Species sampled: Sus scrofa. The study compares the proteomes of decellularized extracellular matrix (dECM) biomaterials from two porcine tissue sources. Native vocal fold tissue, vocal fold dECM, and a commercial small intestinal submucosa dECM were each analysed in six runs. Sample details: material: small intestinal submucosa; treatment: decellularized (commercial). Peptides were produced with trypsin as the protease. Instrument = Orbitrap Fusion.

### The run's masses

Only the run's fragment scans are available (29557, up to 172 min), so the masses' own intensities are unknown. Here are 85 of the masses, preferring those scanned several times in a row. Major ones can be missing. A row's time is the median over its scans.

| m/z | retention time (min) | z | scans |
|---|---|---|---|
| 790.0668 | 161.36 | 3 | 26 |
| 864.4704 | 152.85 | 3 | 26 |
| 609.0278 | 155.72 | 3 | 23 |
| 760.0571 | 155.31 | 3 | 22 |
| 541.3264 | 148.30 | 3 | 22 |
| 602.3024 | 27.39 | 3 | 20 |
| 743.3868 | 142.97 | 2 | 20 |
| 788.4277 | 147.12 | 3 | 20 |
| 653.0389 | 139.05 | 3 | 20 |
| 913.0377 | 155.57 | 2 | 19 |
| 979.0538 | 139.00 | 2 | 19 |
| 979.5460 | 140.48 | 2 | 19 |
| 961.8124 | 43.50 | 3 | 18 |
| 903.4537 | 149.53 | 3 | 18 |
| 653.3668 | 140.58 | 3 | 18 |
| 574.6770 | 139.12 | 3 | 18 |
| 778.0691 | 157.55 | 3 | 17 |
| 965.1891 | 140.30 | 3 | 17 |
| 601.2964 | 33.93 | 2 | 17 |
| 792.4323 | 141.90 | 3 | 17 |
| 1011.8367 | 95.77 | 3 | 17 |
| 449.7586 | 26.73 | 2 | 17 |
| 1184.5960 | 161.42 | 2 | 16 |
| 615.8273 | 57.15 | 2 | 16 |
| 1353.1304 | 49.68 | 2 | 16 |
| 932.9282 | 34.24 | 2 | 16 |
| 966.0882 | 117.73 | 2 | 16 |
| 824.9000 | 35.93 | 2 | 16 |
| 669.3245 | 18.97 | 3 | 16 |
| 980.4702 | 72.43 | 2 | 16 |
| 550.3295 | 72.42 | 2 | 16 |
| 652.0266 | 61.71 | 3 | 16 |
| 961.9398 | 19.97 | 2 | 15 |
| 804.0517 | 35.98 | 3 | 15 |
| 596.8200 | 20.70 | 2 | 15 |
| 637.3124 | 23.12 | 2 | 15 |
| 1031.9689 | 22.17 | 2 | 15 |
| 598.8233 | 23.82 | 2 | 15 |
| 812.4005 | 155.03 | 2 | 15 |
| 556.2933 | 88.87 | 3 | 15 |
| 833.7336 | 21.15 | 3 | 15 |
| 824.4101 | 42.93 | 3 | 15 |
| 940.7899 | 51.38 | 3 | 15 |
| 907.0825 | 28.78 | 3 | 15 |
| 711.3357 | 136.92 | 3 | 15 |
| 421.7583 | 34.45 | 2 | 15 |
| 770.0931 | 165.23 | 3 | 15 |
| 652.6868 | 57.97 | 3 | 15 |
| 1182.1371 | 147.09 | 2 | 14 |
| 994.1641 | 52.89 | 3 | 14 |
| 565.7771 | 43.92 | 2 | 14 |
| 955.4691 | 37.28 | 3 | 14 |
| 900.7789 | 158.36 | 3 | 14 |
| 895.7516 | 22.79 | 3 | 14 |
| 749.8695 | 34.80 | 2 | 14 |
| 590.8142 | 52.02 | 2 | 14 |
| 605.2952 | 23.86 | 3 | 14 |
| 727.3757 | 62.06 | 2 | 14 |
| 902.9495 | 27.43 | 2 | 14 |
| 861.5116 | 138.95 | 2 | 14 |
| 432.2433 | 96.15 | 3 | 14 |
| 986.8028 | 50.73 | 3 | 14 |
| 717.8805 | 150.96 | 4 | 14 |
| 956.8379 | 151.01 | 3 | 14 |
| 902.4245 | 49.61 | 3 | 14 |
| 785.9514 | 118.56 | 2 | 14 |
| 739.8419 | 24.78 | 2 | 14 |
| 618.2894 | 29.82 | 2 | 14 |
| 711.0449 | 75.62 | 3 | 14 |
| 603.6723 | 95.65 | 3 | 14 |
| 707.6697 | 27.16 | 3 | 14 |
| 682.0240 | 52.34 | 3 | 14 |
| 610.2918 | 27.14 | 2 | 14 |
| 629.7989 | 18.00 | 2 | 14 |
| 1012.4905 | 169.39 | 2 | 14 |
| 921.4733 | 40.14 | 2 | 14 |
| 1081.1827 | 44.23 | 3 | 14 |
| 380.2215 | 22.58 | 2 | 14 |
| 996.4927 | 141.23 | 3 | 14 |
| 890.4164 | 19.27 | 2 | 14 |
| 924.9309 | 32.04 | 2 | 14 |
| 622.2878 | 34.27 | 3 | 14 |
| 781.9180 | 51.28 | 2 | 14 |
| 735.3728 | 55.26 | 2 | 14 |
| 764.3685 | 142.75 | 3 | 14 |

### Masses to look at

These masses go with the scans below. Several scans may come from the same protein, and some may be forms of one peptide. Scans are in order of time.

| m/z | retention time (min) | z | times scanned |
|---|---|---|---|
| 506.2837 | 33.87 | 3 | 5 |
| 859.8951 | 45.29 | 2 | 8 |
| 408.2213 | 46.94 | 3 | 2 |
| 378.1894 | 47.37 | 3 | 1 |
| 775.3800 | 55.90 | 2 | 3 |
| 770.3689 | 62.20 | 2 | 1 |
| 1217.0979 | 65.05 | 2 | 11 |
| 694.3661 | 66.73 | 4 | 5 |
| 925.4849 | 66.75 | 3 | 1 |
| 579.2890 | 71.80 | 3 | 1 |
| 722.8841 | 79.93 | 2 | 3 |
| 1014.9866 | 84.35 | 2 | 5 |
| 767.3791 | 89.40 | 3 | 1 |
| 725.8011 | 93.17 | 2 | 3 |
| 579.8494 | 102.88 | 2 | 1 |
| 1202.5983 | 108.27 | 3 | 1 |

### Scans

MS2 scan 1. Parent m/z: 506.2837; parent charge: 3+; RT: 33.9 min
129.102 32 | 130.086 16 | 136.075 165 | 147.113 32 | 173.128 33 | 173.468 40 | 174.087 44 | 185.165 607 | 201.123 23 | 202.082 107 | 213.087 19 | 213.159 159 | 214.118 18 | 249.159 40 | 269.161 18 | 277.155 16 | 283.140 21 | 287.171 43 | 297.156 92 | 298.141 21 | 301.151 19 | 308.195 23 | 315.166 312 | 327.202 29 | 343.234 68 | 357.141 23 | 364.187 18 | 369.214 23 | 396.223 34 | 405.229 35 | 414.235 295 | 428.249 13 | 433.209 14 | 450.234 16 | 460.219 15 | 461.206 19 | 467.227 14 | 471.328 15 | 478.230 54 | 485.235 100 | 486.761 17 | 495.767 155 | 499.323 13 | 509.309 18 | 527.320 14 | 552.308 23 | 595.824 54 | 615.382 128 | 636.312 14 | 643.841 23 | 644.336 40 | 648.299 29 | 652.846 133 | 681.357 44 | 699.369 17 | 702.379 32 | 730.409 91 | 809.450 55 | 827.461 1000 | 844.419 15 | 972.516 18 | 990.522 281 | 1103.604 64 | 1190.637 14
Marked peaks: 147.113 [y_1 +K], 343.234 [y_3 +PV], 471.328 [y_4 +K], 615.382 [y_6 +GS], 308.195 [y_6²⁺], 730.409 [y_7 +D], 827.461 [y_8 +P], 990.522 [y_9 +Y], 495.767 [y_9²⁺], 1103.604 [y_10 +L], 552.308 [y_10²⁺], 1190.637 [y_11 +S], 595.824 [y_11²⁺], 652.846 [y_12²⁺ +N], 702.379 [y_13²⁺ +V], 213.159 [b_2 +LV], 327.202 [b_3 +N], 414.235 [b_4 +S], 527.320 [b_5 +L], 129.102 [y_1-H2O], 130.086 [y_1-NH3], 809.450 [y_8-H2O], 405.229 [y_8-H2O²⁺], 972.516 [y_9-H2O], 486.761 [y_9-H2O²⁺], 643.841 [y_12-H2O²⁺], 644.336 [y_12-NH3²⁺], 396.223 [b_4-H2O], 509.309 [b_5-H2O], 185.165 [a_2], 499.323 [a_5], 173.128 [internal SL-CO], 174.087 [internal NS-CO], 201.123 [internal SL], 202.082 [internal NS], 213.087 [internal PD], 214.118 [internal VN], 249.159 [internal LY-CO], 277.155 [internal LY], 283.140 [internal VNS-H2O], 297.156 [internal NSL-H2O], 301.151 [internal VNS], 315.166 [internal NSL], 357.141 [internal PDGS], 364.187 [internal SLY], 478.230 [internal NSLY], 485.235 [internal PDGSK], 136.075 [imm. Y]
Best candidate: LVNSLYPDGSKPVK
Probability correct: 99%

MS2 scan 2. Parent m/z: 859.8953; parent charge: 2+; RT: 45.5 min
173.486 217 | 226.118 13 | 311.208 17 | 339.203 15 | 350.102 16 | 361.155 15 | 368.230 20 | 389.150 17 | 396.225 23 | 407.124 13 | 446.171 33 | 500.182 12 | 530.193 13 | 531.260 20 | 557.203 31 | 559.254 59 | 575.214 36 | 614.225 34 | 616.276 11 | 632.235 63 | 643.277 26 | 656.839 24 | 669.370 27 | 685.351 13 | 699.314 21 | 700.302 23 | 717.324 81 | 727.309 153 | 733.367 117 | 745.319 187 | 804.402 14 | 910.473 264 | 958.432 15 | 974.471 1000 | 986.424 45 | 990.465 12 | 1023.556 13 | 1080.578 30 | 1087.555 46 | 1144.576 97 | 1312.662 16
Marked peaks: no ion series assigned
Best candidate: unidentified

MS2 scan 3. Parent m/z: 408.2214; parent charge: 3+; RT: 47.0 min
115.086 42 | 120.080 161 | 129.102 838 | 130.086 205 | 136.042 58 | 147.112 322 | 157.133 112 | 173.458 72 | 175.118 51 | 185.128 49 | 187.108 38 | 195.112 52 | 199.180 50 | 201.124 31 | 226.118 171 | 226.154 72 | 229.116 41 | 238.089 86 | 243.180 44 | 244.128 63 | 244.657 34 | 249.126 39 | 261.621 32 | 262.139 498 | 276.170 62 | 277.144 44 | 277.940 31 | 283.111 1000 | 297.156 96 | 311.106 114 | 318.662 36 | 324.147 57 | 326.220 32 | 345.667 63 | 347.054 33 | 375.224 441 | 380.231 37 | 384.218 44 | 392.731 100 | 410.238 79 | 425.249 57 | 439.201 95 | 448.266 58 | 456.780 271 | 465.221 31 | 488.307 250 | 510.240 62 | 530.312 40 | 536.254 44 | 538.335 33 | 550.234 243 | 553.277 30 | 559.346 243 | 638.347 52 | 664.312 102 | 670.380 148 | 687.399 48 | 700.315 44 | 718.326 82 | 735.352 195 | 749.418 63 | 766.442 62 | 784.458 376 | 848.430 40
Marked peaks: 147.112 [y_1 +K], 262.139 [y_2 +D], 375.224 [y_3 +L], 488.307 [y_4 +L], 244.657 [y_4²⁺], 559.346 [y_5 +A], 687.399 [y_6 +Q], 784.458 [y_7 +P], 392.731 [y_7²⁺], 456.780 [y_8²⁺ +K], 530.312 [y_9²⁺ +F], 311.106 [b_2 +M(+31.99)F], 439.201 [b_3 +K], 536.254 [b_4 +P], 664.312 [b_5 +Q], 735.352 [b_6 +A], 848.430 [b_7 +L], 129.102 [y_1-H2O], 130.086 [y_1-NH3], 244.128 [y_2-H2O], 670.380 [y_6-NH3], 766.442 [y_7-H2O], 384.218 [y_7-NH3²⁺], 448.266 [y_8-NH3²⁺], 324.147 [b_5-NH3²⁺], 718.326 [b_6-NH3], 136.042 [a_1], 283.111 [a_2], 157.133 [internal AL-CO], 185.128 [internal AL], 201.124 [internal LD-CO], 226.118 [internal PQ], 226.154 [internal KP], 229.116 [internal LD], 276.170 [internal FK], 297.156 [internal PQA], 410.238 [internal PQAL], 425.249 [internal KPQA], 638.347 [internal PQALLD], 120.080 [imm. F]
Best candidate: M(+31.99)FKPQALLDK
Probability correct: 90%

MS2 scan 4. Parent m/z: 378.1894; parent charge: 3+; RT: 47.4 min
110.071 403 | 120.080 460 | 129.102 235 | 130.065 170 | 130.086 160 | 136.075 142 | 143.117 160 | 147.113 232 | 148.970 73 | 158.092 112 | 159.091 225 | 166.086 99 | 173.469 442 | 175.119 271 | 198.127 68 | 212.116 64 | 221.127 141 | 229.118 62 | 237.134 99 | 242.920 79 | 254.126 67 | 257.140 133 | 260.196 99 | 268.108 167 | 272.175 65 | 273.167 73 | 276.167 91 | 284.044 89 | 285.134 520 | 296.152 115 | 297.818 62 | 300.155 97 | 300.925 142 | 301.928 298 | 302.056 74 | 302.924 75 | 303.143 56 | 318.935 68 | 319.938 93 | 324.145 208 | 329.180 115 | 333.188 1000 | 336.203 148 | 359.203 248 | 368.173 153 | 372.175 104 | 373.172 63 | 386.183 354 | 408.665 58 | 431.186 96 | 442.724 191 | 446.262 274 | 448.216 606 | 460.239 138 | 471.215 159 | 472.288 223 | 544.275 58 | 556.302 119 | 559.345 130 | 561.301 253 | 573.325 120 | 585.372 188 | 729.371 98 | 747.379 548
Marked peaks: 175.119 [y_1 +R], 276.167 [y_2 +T], 333.188 [y_3 +G], 448.216 [y_4 +D], 561.301 [y_5 +I], 747.379 [y_6 +W], 442.724 [y_7²⁺ +H], 386.183 [b_3 +TFH], 158.092 [y_1-NH3], 431.186 [y_4-NH3], 544.275 [y_5-NH3], 729.371 [y_6-H2O], 368.173 [b_3-H2O], 221.127 [a_2], 229.118 [internal ID], 257.140 [internal FH-CO], 285.134 [internal FH], 296.152 [internal HW-CO], 324.145 [internal HW], 471.215 [internal FHW], 110.071 [imm. H], 120.080 [imm. F], 159.091 [imm. W]
Best candidate: TFHWIDGTR
Probability correct: 99%
Looks chimeric with: TKETLLDAIK [z=3] - 147.113 [y_1], 260.196 [y_2], 446.262 [y_4], 460.239 [b_4], 559.345 [y_5], 573.325 [b_5]

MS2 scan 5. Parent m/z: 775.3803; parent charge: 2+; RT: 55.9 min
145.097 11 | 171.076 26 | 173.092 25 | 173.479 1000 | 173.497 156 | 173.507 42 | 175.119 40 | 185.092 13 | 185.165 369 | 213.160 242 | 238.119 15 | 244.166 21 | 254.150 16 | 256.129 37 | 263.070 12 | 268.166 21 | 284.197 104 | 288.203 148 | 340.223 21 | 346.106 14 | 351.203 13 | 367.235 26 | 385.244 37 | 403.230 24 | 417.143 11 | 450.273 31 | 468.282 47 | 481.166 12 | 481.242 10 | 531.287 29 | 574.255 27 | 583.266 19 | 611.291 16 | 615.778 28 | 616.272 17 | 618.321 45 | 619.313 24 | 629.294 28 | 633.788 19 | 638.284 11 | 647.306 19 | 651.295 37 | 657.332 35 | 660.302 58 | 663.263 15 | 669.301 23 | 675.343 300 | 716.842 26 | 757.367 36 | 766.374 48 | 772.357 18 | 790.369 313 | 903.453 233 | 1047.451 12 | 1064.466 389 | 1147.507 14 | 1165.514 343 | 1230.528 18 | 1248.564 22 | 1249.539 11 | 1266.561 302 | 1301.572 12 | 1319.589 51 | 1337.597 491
Marked peaks: 175.119 [y_1 +R], 288.203 [y_2 +L], 403.230 [y_3 +D], 531.287 [y_4 +Q], 618.321 [y_5 +S], 675.343 [y_6 +G], 790.369 [y_7 +D], 903.453 [y_8 +L], 1064.466 [y_9 +C(+58.01)], 1165.514 [y_10 +T], 583.266 [y_10²⁺], 1266.561 [y_11 +T], 633.788 [y_11²⁺], 1337.597 [y_12 +A], 669.301 [y_12²⁺], 213.160 [b_2 +VI], 284.197 [b_3 +A], 385.244 [b_4 +T], 647.306 [b_6 +TC(+58.01)], 657.332 [y_6-H2O], 772.357 [y_7-H2O], 1147.507 [y_10-H2O], 574.255 [y_10-H2O²⁺], 1249.539 [y_11-NH3], 1319.589 [y_12-H2O], 660.302 [y_12-H2O²⁺], 716.842 [y_13-H2O²⁺], 367.235 [b_4-H2O], 468.282 [b_5-H2O], 629.294 [b_6-H2O], 185.165 [a_2], 619.313 [a_6], 766.374 [parent-H2O²⁺], 145.097 [internal AT-CO], 173.092 [internal AT], 263.070 [internal TC(+58.01)]
Best candidate: VIATTC(+58.01)LDGSQDLR
Probability correct: 99%

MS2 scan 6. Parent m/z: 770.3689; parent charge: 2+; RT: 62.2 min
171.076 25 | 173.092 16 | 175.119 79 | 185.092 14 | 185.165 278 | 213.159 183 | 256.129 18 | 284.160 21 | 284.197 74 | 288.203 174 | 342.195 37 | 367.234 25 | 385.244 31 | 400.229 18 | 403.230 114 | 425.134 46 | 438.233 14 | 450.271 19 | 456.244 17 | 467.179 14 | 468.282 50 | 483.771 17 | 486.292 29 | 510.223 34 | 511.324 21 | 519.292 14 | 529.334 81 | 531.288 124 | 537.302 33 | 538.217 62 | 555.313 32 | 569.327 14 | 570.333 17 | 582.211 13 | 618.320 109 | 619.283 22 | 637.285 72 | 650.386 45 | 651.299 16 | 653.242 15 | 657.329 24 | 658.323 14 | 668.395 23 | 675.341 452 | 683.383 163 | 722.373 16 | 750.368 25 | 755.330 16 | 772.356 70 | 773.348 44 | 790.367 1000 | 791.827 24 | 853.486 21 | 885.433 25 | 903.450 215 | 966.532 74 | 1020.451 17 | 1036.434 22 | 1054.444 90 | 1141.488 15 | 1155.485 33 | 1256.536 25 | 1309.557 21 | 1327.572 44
Relative to scan 5, the neutral mass is about 10.02 Da lighter. Shared peaks include that scan's y_1, y_2, y_3, y_4, y_5, y_6, y_7 and y_8. Shifted by that mass: that scan's b_6 to 637.285, y_9 to 1054.444, y_10 to 1155.485, y_11 to 1256.536, y_12 to 1327.572.
Marked peaks: 175.119 [y_1 +R], 288.203 [y_2 +L], 403.230 [y_3 +D], 531.288 [y_4 +Q], 618.320 [y_5 +S], 675.341 [y_6 +G], 790.367 [y_7 +D], 903.450 [y_8 +L], 1054.444 [y_9 +C(+47.98)], 1155.485 [y_10 +T], 1256.536 [y_11 +T], 1327.572 [y_12 +A], 213.159 [b_2 +VI], 284.197 [b_3 +A], 385.244 [b_4 +T], 486.292 [b_5 +T], 637.285 [b_6 +C(+47.98)], 750.368 [b_7 +L], 657.329 [y_6-H2O], 772.356 [y_7-H2O], 773.348 [y_7-NH3], 885.433 [y_8-H2O], 1036.434 [y_9-H2O], 1309.557 [y_12-H2O], 367.234 [b_4-H2O], 468.282 [b_5-H2O], 185.165 [a_2], 722.373 [a_7], 173.092 [internal AT], 425.134 [internal ATTC(+47.98)], 467.179 [internal TTC(+47.98)L]
Best candidate: VIATTC(+47.98)LDGSQDLR
Probability correct: 90%

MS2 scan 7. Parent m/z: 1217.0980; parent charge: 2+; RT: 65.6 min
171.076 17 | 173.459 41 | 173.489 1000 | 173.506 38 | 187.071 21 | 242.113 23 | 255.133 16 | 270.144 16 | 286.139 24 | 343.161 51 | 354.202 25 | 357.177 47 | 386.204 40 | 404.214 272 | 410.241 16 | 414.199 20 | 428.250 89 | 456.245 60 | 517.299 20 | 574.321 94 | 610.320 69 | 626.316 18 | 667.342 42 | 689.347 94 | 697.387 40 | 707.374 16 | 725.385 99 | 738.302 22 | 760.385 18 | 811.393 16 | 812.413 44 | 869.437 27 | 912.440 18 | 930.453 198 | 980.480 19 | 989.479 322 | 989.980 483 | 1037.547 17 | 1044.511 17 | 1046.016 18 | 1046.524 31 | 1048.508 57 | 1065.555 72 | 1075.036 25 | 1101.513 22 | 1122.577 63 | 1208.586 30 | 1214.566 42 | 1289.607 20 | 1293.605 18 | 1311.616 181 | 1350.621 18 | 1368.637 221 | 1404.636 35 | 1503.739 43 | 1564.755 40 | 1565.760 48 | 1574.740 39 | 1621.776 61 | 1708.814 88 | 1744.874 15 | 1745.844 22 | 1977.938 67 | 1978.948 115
Marked peaks: no ion series assigned
Best candidate: unknown

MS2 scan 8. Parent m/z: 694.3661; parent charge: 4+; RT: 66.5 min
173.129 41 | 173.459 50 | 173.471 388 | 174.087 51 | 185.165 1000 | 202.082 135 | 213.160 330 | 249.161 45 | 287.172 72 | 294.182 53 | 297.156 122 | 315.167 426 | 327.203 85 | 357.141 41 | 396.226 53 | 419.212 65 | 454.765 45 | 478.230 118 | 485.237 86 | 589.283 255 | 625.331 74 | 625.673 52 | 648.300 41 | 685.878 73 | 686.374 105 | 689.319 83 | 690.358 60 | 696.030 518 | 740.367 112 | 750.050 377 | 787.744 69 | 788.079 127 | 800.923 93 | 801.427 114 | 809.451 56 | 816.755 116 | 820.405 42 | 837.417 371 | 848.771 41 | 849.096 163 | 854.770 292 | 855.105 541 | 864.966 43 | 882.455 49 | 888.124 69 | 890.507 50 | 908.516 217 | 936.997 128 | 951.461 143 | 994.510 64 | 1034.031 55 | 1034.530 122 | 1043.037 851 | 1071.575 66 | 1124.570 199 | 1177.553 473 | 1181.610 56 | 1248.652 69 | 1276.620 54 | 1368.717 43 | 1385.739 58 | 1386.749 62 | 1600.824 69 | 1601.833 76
Against scan 1, the neutral mass is about 1257.61 Da heavier. Recurring here: that scan's b_2 and b_3. Shifted by that mass, divided by the ion's charge: that scan's y_6²⁺ to 936.997 (y_17²⁺ here), y_9²⁺ to 1124.570 (y_20²⁺ here).
Marked peaks: 294.182 [y_2 +FK], 740.367 [y_6], 837.417 [y_7 +P], 419.212 [y_7²⁺], 951.461 [y_8 +N], 1177.553 [y_10 +PE], 589.283 [y_10²⁺], 1276.620 [y_11 +V], 800.923 [y_14²⁺ +PVK], 864.966 [y_15²⁺ +K], 936.997 [y_17²⁺ +GS], 994.510 [y_18²⁺ +D], 1043.037 [y_19²⁺ +P], 1124.570 [y_20²⁺ +Y], 750.050 [y_20³⁺], 787.744 [y_21³⁺ +L], 816.755 [y_22³⁺ +S], 854.770 [y_23³⁺ +N], 213.160 [b_2 +LV], 327.203 [b_3 +N], 1034.031 [y_19-H2O²⁺], 1034.530 [y_19-NH3²⁺], 396.226 [b_4-H2O], 185.165 [a_2], 174.087 [internal NS-CO], 202.082 [internal NS], 297.156 [internal NSL-H2O], 315.167 [internal NSL], 357.141 [internal PDGS], 478.230 [internal NSLY], 485.237 [internal PDGSK], 788.079 [y_21³⁺ 13C], 801.427 [y_14²⁺ 13C], 855.105 [y_23³⁺ 13C]
Best candidate: LVNSLYPDGSKPVKVPENPPSM(+31.99)VFK
Probability correct: 85%

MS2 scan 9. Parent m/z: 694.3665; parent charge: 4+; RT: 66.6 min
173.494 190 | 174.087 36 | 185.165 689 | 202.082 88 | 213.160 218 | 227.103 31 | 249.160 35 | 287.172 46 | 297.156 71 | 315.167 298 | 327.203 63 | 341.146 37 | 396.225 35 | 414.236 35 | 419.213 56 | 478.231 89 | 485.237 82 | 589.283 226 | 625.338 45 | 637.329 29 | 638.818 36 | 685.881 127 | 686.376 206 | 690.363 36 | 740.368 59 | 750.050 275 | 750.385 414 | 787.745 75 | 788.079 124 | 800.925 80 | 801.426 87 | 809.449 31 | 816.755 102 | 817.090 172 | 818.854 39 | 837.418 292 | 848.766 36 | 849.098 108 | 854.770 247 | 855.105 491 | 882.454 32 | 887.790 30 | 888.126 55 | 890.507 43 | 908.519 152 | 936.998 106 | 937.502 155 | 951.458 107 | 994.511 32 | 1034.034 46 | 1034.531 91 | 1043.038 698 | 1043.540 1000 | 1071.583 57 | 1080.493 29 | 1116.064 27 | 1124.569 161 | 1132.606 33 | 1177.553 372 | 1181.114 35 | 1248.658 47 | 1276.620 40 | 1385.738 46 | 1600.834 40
The same precursor as scan 8 and at about the same time. A modification may sit on another residue here, which would move the fragments between the two sites. The peaks in common include scan 8's y_17²⁺, y_18²⁺, y_19²⁺, y_20²⁺, y_20³⁺, y_21³⁺, y_22³⁺ and y_23³⁺.
Marked peaks: 740.368 [y_6], 837.418 [y_7 +P], 419.213 [y_7²⁺], 951.458 [y_8 +N], 1177.553 [y_10 +PE], 589.283 [y_10²⁺], 1276.620 [y_11 +V], 638.818 [y_11²⁺], 1600.834 [y_14 +PVK], 800.925 [y_14²⁺], 936.998 [y_17²⁺ +GSK], 994.511 [y_18²⁺ +D], 1043.038 [y_19²⁺ +P], 1124.569 [y_20²⁺ +Y], 750.050 [y_20³⁺], 1181.114 [y_21²⁺ +L], 787.745 [y_21³⁺], 816.755 [y_22³⁺ +S], 854.770 [y_23³⁺ +N], 887.790 [y_24³⁺ +V], 213.160 [b_2 +LV], 327.203 [b_3 +N], 414.236 [b_4 +S], 1034.034 [y_19-H2O²⁺], 1034.531 [y_19-NH3²⁺], 1116.064 [y_20-NH3²⁺], 396.225 [b_4-H2O], 185.165 [a_2], 174.087 [internal NS-CO], 202.082 [internal NS], 227.103 [internal PE], 297.156 [internal NSL-H2O], 315.167 [internal NSL], 341.146 [internal PEN], 478.231 [internal NSLY], 485.237 [internal PDGSK], 750.385 [y_20³⁺ 13C], 788.079 [y_21³⁺ 13C], 801.426 [y_14²⁺ 13C], 817.090 [y_22³⁺ 13C], 855.105 [y_23³⁺ 13C], 888.126 [y_24³⁺ 13C], 937.502 [y_17²⁺ 13C], 1043.540 [y_19²⁺ 13C]
Best candidate: LVNSLYPDGSKPVKVPENPP(+15.99)SM(+15.99)VFK
Probability correct: 70%

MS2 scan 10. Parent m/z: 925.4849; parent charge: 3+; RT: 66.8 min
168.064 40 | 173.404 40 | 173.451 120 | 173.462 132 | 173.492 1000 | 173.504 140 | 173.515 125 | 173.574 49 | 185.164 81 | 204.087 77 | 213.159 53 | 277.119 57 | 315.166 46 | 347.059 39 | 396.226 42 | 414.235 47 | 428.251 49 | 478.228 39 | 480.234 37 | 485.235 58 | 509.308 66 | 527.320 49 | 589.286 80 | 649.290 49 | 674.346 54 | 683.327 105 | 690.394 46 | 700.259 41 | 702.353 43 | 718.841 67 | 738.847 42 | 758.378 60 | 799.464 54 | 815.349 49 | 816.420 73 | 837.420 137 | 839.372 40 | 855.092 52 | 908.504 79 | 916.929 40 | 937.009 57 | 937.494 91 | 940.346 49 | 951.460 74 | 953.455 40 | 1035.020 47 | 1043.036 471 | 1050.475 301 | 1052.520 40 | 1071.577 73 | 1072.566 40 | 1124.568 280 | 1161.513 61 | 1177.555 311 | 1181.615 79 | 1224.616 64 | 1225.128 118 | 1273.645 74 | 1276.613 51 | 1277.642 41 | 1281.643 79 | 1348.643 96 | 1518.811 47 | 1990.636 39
Marked peaks: 837.420 [y_7], 951.460 [y_8 +N], 1177.555 [y_10 +PE], 589.286 [y_10²⁺], 1276.613 [y_11 +V], 908.504 [y_16²⁺], 937.009 [y_17²⁺ +G], 1043.036 [y_19²⁺ +PD], 1124.568 [y_20²⁺ +Y], 1224.616 [y_22²⁺ +SL], 1281.643 [y_23²⁺ +N], 213.159 [b_2 +LV], 414.235 [b_4 +NS], 527.320 [b_5 +L], 690.394 [b_6 +Y], 799.464 [b_15²⁺], 396.226 [b_4-H2O], 509.308 [b_5-H2O], 185.164 [a_2], 315.166 [internal NSL], 478.228 [internal NSLY], 485.235 [internal PDGSK], 1225.128 [y_22²⁺ 13C]
Best candidate: LVNSLYPDGSKPVKVPENPPSM(+31.99)VFK
Probability correct: 35%

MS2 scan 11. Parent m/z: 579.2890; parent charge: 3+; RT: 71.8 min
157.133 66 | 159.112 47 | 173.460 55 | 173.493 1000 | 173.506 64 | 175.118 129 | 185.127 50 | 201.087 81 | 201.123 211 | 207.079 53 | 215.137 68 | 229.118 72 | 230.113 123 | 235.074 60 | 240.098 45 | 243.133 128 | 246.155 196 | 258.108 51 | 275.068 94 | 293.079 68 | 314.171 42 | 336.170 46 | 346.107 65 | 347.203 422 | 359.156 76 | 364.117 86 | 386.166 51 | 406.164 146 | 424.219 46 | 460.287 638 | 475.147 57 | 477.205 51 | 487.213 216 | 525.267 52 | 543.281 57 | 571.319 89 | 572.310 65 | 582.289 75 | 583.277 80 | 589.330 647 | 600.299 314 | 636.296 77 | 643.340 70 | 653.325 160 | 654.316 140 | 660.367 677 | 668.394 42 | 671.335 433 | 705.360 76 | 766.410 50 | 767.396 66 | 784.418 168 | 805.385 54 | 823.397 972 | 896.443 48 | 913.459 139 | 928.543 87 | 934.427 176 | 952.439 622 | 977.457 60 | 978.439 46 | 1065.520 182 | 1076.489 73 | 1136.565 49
Marked peaks: 175.118 [y_1 +R], 246.155 [y_2 +A], 347.203 [y_3 +T], 460.287 [y_4 +L], 589.330 [y_5 +E], 660.367 [y_6 +A], 823.397 [y_7 +M(+31.99)], 952.439 [y_8 +E], 1065.520 [y_9 +L], 1136.565 [y_10 +A], 230.113 [b_2 +TQ], 359.156 [b_3 +E], 487.213 [b_4 +Q], 600.299 [b_5 +L], 671.335 [b_6 +A], 784.418 [b_7 +L], 913.459 [b_8 +E], 1076.489 [b_9 +M(+31.99)], 571.319 [y_5-H2O], 643.340 [y_6-NH3], 805.385 [y_7-H2O], 934.427 [y_8-H2O], 582.289 [b_5-H2O], 583.277 [b_5-NH3], 653.325 [b_6-H2O], 766.410 [b_7-H2O], 767.396 [b_7-NH3], 896.443 [b_8-NH3], 157.133 [internal LA-CO], 185.127 [internal LA], 201.087 [internal AE], 207.079 [internal M(+31.99)A-CO], 215.137 [internal LT], 235.074 [internal M(+31.99)A], 240.098 [internal QE-H2O], 243.133 [internal LE], 258.108 [internal QE], 275.068 [internal EM(+31.99)-H2O], 293.079 [internal EM(+31.99)], 314.171 [internal ALE], 346.107 [internal EM(+31.99)A-H2O], 364.117 [internal EM(+31.99)A], 386.166 [internal QEQ], 406.164 [internal LEM(+31.99)]
Best candidate: TQEQLALEM(+31.99)AELTAR
Probability correct: 90%

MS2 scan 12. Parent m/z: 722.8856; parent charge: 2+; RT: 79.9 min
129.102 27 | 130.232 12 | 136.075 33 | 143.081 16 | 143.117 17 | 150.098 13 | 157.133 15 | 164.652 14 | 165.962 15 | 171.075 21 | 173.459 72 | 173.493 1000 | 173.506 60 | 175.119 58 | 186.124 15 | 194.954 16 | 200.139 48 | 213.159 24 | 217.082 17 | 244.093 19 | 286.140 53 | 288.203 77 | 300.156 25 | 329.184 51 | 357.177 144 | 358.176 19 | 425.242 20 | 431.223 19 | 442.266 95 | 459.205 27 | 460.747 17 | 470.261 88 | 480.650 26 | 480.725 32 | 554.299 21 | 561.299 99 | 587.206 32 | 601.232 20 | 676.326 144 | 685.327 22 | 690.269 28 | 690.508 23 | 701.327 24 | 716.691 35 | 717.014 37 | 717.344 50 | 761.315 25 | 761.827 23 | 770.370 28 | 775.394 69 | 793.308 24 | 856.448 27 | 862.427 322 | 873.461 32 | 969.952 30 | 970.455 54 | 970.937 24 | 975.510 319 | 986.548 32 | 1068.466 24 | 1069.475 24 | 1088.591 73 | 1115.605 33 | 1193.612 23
Marked peaks: 175.119 [y_1 +R], 288.203 [y_2 +L], 561.299 [y_5 +GTD], 676.326 [y_6 +N(+0.98)], 775.394 [y_7 +V], 862.427 [y_8 +S], 975.510 [y_9 +L], 1088.591 [y_10 +I], 286.140 [b_3 +LGD], 357.177 [b_4 +A], 470.261 [b_5 +I], 143.117 [a_2], 329.184 [a_4], 442.266 [a_5], 244.093 [internal GDA], 300.156 [internal DAI]
Best candidate: LGDAILSVN(+0.98)GTDLR
Probability correct: 99%

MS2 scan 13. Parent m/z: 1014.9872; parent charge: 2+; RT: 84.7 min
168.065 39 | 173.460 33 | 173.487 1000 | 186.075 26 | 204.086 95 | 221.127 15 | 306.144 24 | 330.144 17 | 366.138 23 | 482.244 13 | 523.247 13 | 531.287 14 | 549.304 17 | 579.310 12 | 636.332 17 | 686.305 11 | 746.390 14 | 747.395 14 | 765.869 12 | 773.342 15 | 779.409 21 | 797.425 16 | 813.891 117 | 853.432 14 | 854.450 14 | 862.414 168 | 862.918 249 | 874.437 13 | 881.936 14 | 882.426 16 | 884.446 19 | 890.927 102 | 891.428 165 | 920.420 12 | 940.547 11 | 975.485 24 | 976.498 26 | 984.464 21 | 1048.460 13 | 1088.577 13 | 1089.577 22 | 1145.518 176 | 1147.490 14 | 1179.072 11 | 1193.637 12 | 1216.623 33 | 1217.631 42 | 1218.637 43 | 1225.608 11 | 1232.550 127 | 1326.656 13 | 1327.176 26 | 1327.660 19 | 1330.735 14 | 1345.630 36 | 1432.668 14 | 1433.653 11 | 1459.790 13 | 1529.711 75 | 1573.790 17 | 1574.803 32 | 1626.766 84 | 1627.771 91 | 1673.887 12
Marked peaks: 523.247 [y_5], 686.305 [y_6 +Y], 773.342 [y_7 +S], 920.420 [y_8 +F], 1048.460 [y_10 +GA], 1145.518 [y_11 +P], 1232.550 [y_12 +S], 1345.630 [y_13 +L], 1432.668 [y_14 +S], 1529.711 [y_15 +P], 1626.766 [y_16 +P], 813.891 [y_16²⁺], 862.414 [y_17²⁺ +P], 890.927 [y_18²⁺ +G], 306.144 [b_3 +TFG], 797.425 [b_8], 884.446 [b_9 +S], 882.426 [y_18-NH3²⁺], 482.244 [b_5-H2O], 779.409 [b_8-H2O], 221.127 [a_2], 579.310 [internal PPPSLS], 862.918 [y_17²⁺ 13C], 891.428 [y_18²⁺ 13C], 1627.771 [y_16 13C]
Best candidate: TFGPPPSLSPGAFSYSSSSR
Probability correct: 99%

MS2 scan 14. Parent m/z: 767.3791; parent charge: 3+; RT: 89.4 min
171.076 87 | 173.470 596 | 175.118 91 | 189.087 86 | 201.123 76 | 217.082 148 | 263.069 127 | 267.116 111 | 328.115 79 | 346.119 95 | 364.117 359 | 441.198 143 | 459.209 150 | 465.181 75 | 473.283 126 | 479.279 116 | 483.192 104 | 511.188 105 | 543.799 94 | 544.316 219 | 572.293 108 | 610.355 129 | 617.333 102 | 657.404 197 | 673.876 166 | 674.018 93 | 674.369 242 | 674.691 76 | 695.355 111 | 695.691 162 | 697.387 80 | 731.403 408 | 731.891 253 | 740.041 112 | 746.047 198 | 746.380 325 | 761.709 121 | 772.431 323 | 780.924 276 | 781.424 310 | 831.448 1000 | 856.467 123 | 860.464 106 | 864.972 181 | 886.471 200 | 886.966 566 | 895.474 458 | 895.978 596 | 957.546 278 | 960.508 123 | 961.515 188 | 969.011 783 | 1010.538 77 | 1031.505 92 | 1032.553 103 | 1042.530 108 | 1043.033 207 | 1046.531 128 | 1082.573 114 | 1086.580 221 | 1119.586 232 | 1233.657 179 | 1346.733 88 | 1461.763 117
Marked peaks: 175.118 [y_1 +R], 473.283 [y_4 +AVQ], 544.316 [y_5 +A], 657.404 [y_6 +L], 772.431 [y_7 +D], 957.546 [y_9 +GK], 479.279 [y_9²⁺], 1086.580 [y_10 +E], 543.799 [y_10²⁺], 1233.657 [y_11 +F], 617.333 [y_11²⁺], 1346.733 [y_12 +L], 673.876 [y_12²⁺], 1461.763 [y_13 +D], 780.924 [y_14²⁺ +V], 831.448 [y_15²⁺ +T], 895.474 [y_16²⁺ +Q], 969.011 [y_17²⁺ +F], 1042.530 [y_18²⁺ +M(+15.99)], 695.355 [y_18³⁺], 217.082 [b_2 +TD], 364.117 [b_3 +M(+15.99)], 511.188 [b_4 +F], 886.471 [y_16-H2O²⁺], 886.966 [y_16-NH3²⁺], 189.087 [a_2], 483.192 [a_4], 746.047 [parent-CH4SO³⁺], 761.709 [parent-NH3³⁺], 201.123 [internal TV], 263.069 [internal DM(+15.99)], 695.691 [y_18³⁺ 13C], 746.380 [parent-CH4SO³⁺ 13C], 781.424 [y_14²⁺ 13C], 895.978 [y_16²⁺ 13C], 1043.033 [y_18²⁺ 13C]
Best candidate: TDM(+15.99)FQTVDLFEGKDLAAVQR
Probability correct: 99%

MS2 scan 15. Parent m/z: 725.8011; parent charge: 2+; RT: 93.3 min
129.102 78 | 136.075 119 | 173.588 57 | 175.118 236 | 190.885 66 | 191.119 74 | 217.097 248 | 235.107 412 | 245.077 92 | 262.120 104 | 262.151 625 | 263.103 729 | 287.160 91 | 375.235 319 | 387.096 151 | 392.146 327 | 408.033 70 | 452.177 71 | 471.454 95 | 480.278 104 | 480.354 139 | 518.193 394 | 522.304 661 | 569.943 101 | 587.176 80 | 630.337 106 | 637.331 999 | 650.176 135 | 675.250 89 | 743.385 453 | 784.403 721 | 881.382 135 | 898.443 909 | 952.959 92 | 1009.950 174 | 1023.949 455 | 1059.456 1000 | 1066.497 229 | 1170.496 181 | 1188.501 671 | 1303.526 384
Marked peaks: 175.118 [y_1 +R], 262.151 [y_2 +S], 375.235 [y_3 +I], 522.304 [y_4 +F], 637.331 [y_5 +D], 784.403 [y_6 +F], 898.443 [y_7 +N], 1059.456 [y_8 +C(+58.01)], 1188.501 [y_9 +E], 1303.526 [y_10 +D], 263.103 [b_2 +FD], 392.146 [b_3 +E], 1170.496 [y_9-H2O], 650.176 [b_5-NH3], 235.107 [a_2], 245.077 [internal DE], 262.120 [internal NF]
Best candidate: FDEC(+58.01)NFDFISR
Probability correct: 99%

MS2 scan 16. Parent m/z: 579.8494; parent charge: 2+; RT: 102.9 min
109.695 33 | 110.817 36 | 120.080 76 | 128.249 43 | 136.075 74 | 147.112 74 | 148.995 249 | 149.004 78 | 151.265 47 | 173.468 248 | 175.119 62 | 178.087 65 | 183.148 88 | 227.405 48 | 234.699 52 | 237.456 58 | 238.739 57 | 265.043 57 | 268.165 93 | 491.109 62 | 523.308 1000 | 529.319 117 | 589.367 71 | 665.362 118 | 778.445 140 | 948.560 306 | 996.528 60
Marked peaks: 175.119 [y_1 +R], 665.362 [y_5], 778.445 [y_6 +L], 948.560 [y_8 +GL], 523.308 [y_9²⁺ +P], 268.165 [b_3 +LPG], 183.148 [a_2]
Best candidate: LPGLLM(+31.99)TIIR
Probability correct: 85%

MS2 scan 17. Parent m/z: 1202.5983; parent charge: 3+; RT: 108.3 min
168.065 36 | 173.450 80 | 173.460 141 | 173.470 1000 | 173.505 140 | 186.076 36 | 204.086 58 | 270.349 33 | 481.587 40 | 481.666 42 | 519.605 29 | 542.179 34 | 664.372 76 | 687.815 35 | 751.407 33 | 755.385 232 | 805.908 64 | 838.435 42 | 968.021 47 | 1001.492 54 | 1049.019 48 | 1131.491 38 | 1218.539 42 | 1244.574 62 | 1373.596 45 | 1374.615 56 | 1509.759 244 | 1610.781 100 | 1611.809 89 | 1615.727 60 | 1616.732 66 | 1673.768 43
Marked peaks: 664.372 [y_6], 751.407 [y_7 +S], 838.435 [y_8 +S], 1001.492 [y_9 +Y], 1509.759 [y_15], 755.385 [y_15²⁺], 1610.781 [y_16 +T], 805.908 [y_16²⁺], 1131.491 [b_10], 1244.574 [b_11 +L], 1373.596 [b_12 +E], 1615.727 [b_14 +LE], 1049.019 [b_19²⁺], 1673.768 [y_32-H2O²⁺], 1616.732 [b_14 13C]
Best candidate: KLDDQSEDEALELEGPLITPGPGSIYSSPGLYSK
Probability correct: 90%

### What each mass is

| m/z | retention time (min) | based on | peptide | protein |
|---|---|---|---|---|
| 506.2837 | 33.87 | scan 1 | LVNSLYPDGSKPVK | TAGLN |
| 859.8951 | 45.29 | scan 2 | unknown | - |
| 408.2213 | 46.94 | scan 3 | M(+31.99)FKPQALLDK | FERMT2 |
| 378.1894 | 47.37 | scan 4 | TFHWIDGTR | C-type lectin domain-containing protein (A0A4X1VP71) |
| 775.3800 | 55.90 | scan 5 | VIATTC(+58.01)LDGSQDLR | Histidine-rich glycoprotein (A0A8D1ISJ5) |
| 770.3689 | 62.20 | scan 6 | VIATTC(+47.98)LDGSQDLR | Histidine-rich glycoprotein (A0A8D1ISJ5) |
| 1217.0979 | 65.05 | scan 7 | unknown | - |
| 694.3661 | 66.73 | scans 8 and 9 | LVNSLYPDGSKPVKVPENPPSM(+31.99)VFK | TAGLN |
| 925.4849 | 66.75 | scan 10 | LVNSLYPDGSKPVKVPENPPSM(+31.99)VFK (only a guess) | TAGLN, if the peptide is right |
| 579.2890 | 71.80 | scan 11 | TQEQLALEM(+31.99)AELTAR | MSN |
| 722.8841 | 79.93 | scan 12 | LGDAILSVN(+0.98)GTDLR | Beta-2-syntrophin (A0A8D1PL56) |
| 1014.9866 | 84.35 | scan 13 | TFGPPPSLSPGAFSYSSSSR | IF rod domain-containing protein (A0A4X1WCL4) |
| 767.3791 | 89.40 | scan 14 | TDM(+15.99)FQTVDLFEGKDLAAVQR | TAGLN |
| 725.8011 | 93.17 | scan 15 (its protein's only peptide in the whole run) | FDEC(+58.01)NFDFISR | CD59 (rests on one peptide) |
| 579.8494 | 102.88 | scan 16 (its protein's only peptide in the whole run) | LPGLLM(+31.99)TIIR | COPB1 (rests on one peptide) |
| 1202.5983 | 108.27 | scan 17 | KLDDQSEDEALELEGPLITPGPGSIYSSPGLYSK | FERMT2 |

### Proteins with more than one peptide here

- Scans 1, 8 and 14: 3 peptides of Transgelin (TAGLN, A0A8D0K2G7). These scans cover residues 103-127 and 147-166 of its 239 residues. Scans 9 and 10 may belong here too.
- Scans 3 and 17: 2 peptides of FERM domain containing kindlin 2 (FERMT2, A0A8D1VA11). These scans cover residues 242-275 and 324-333 of its 768 residues.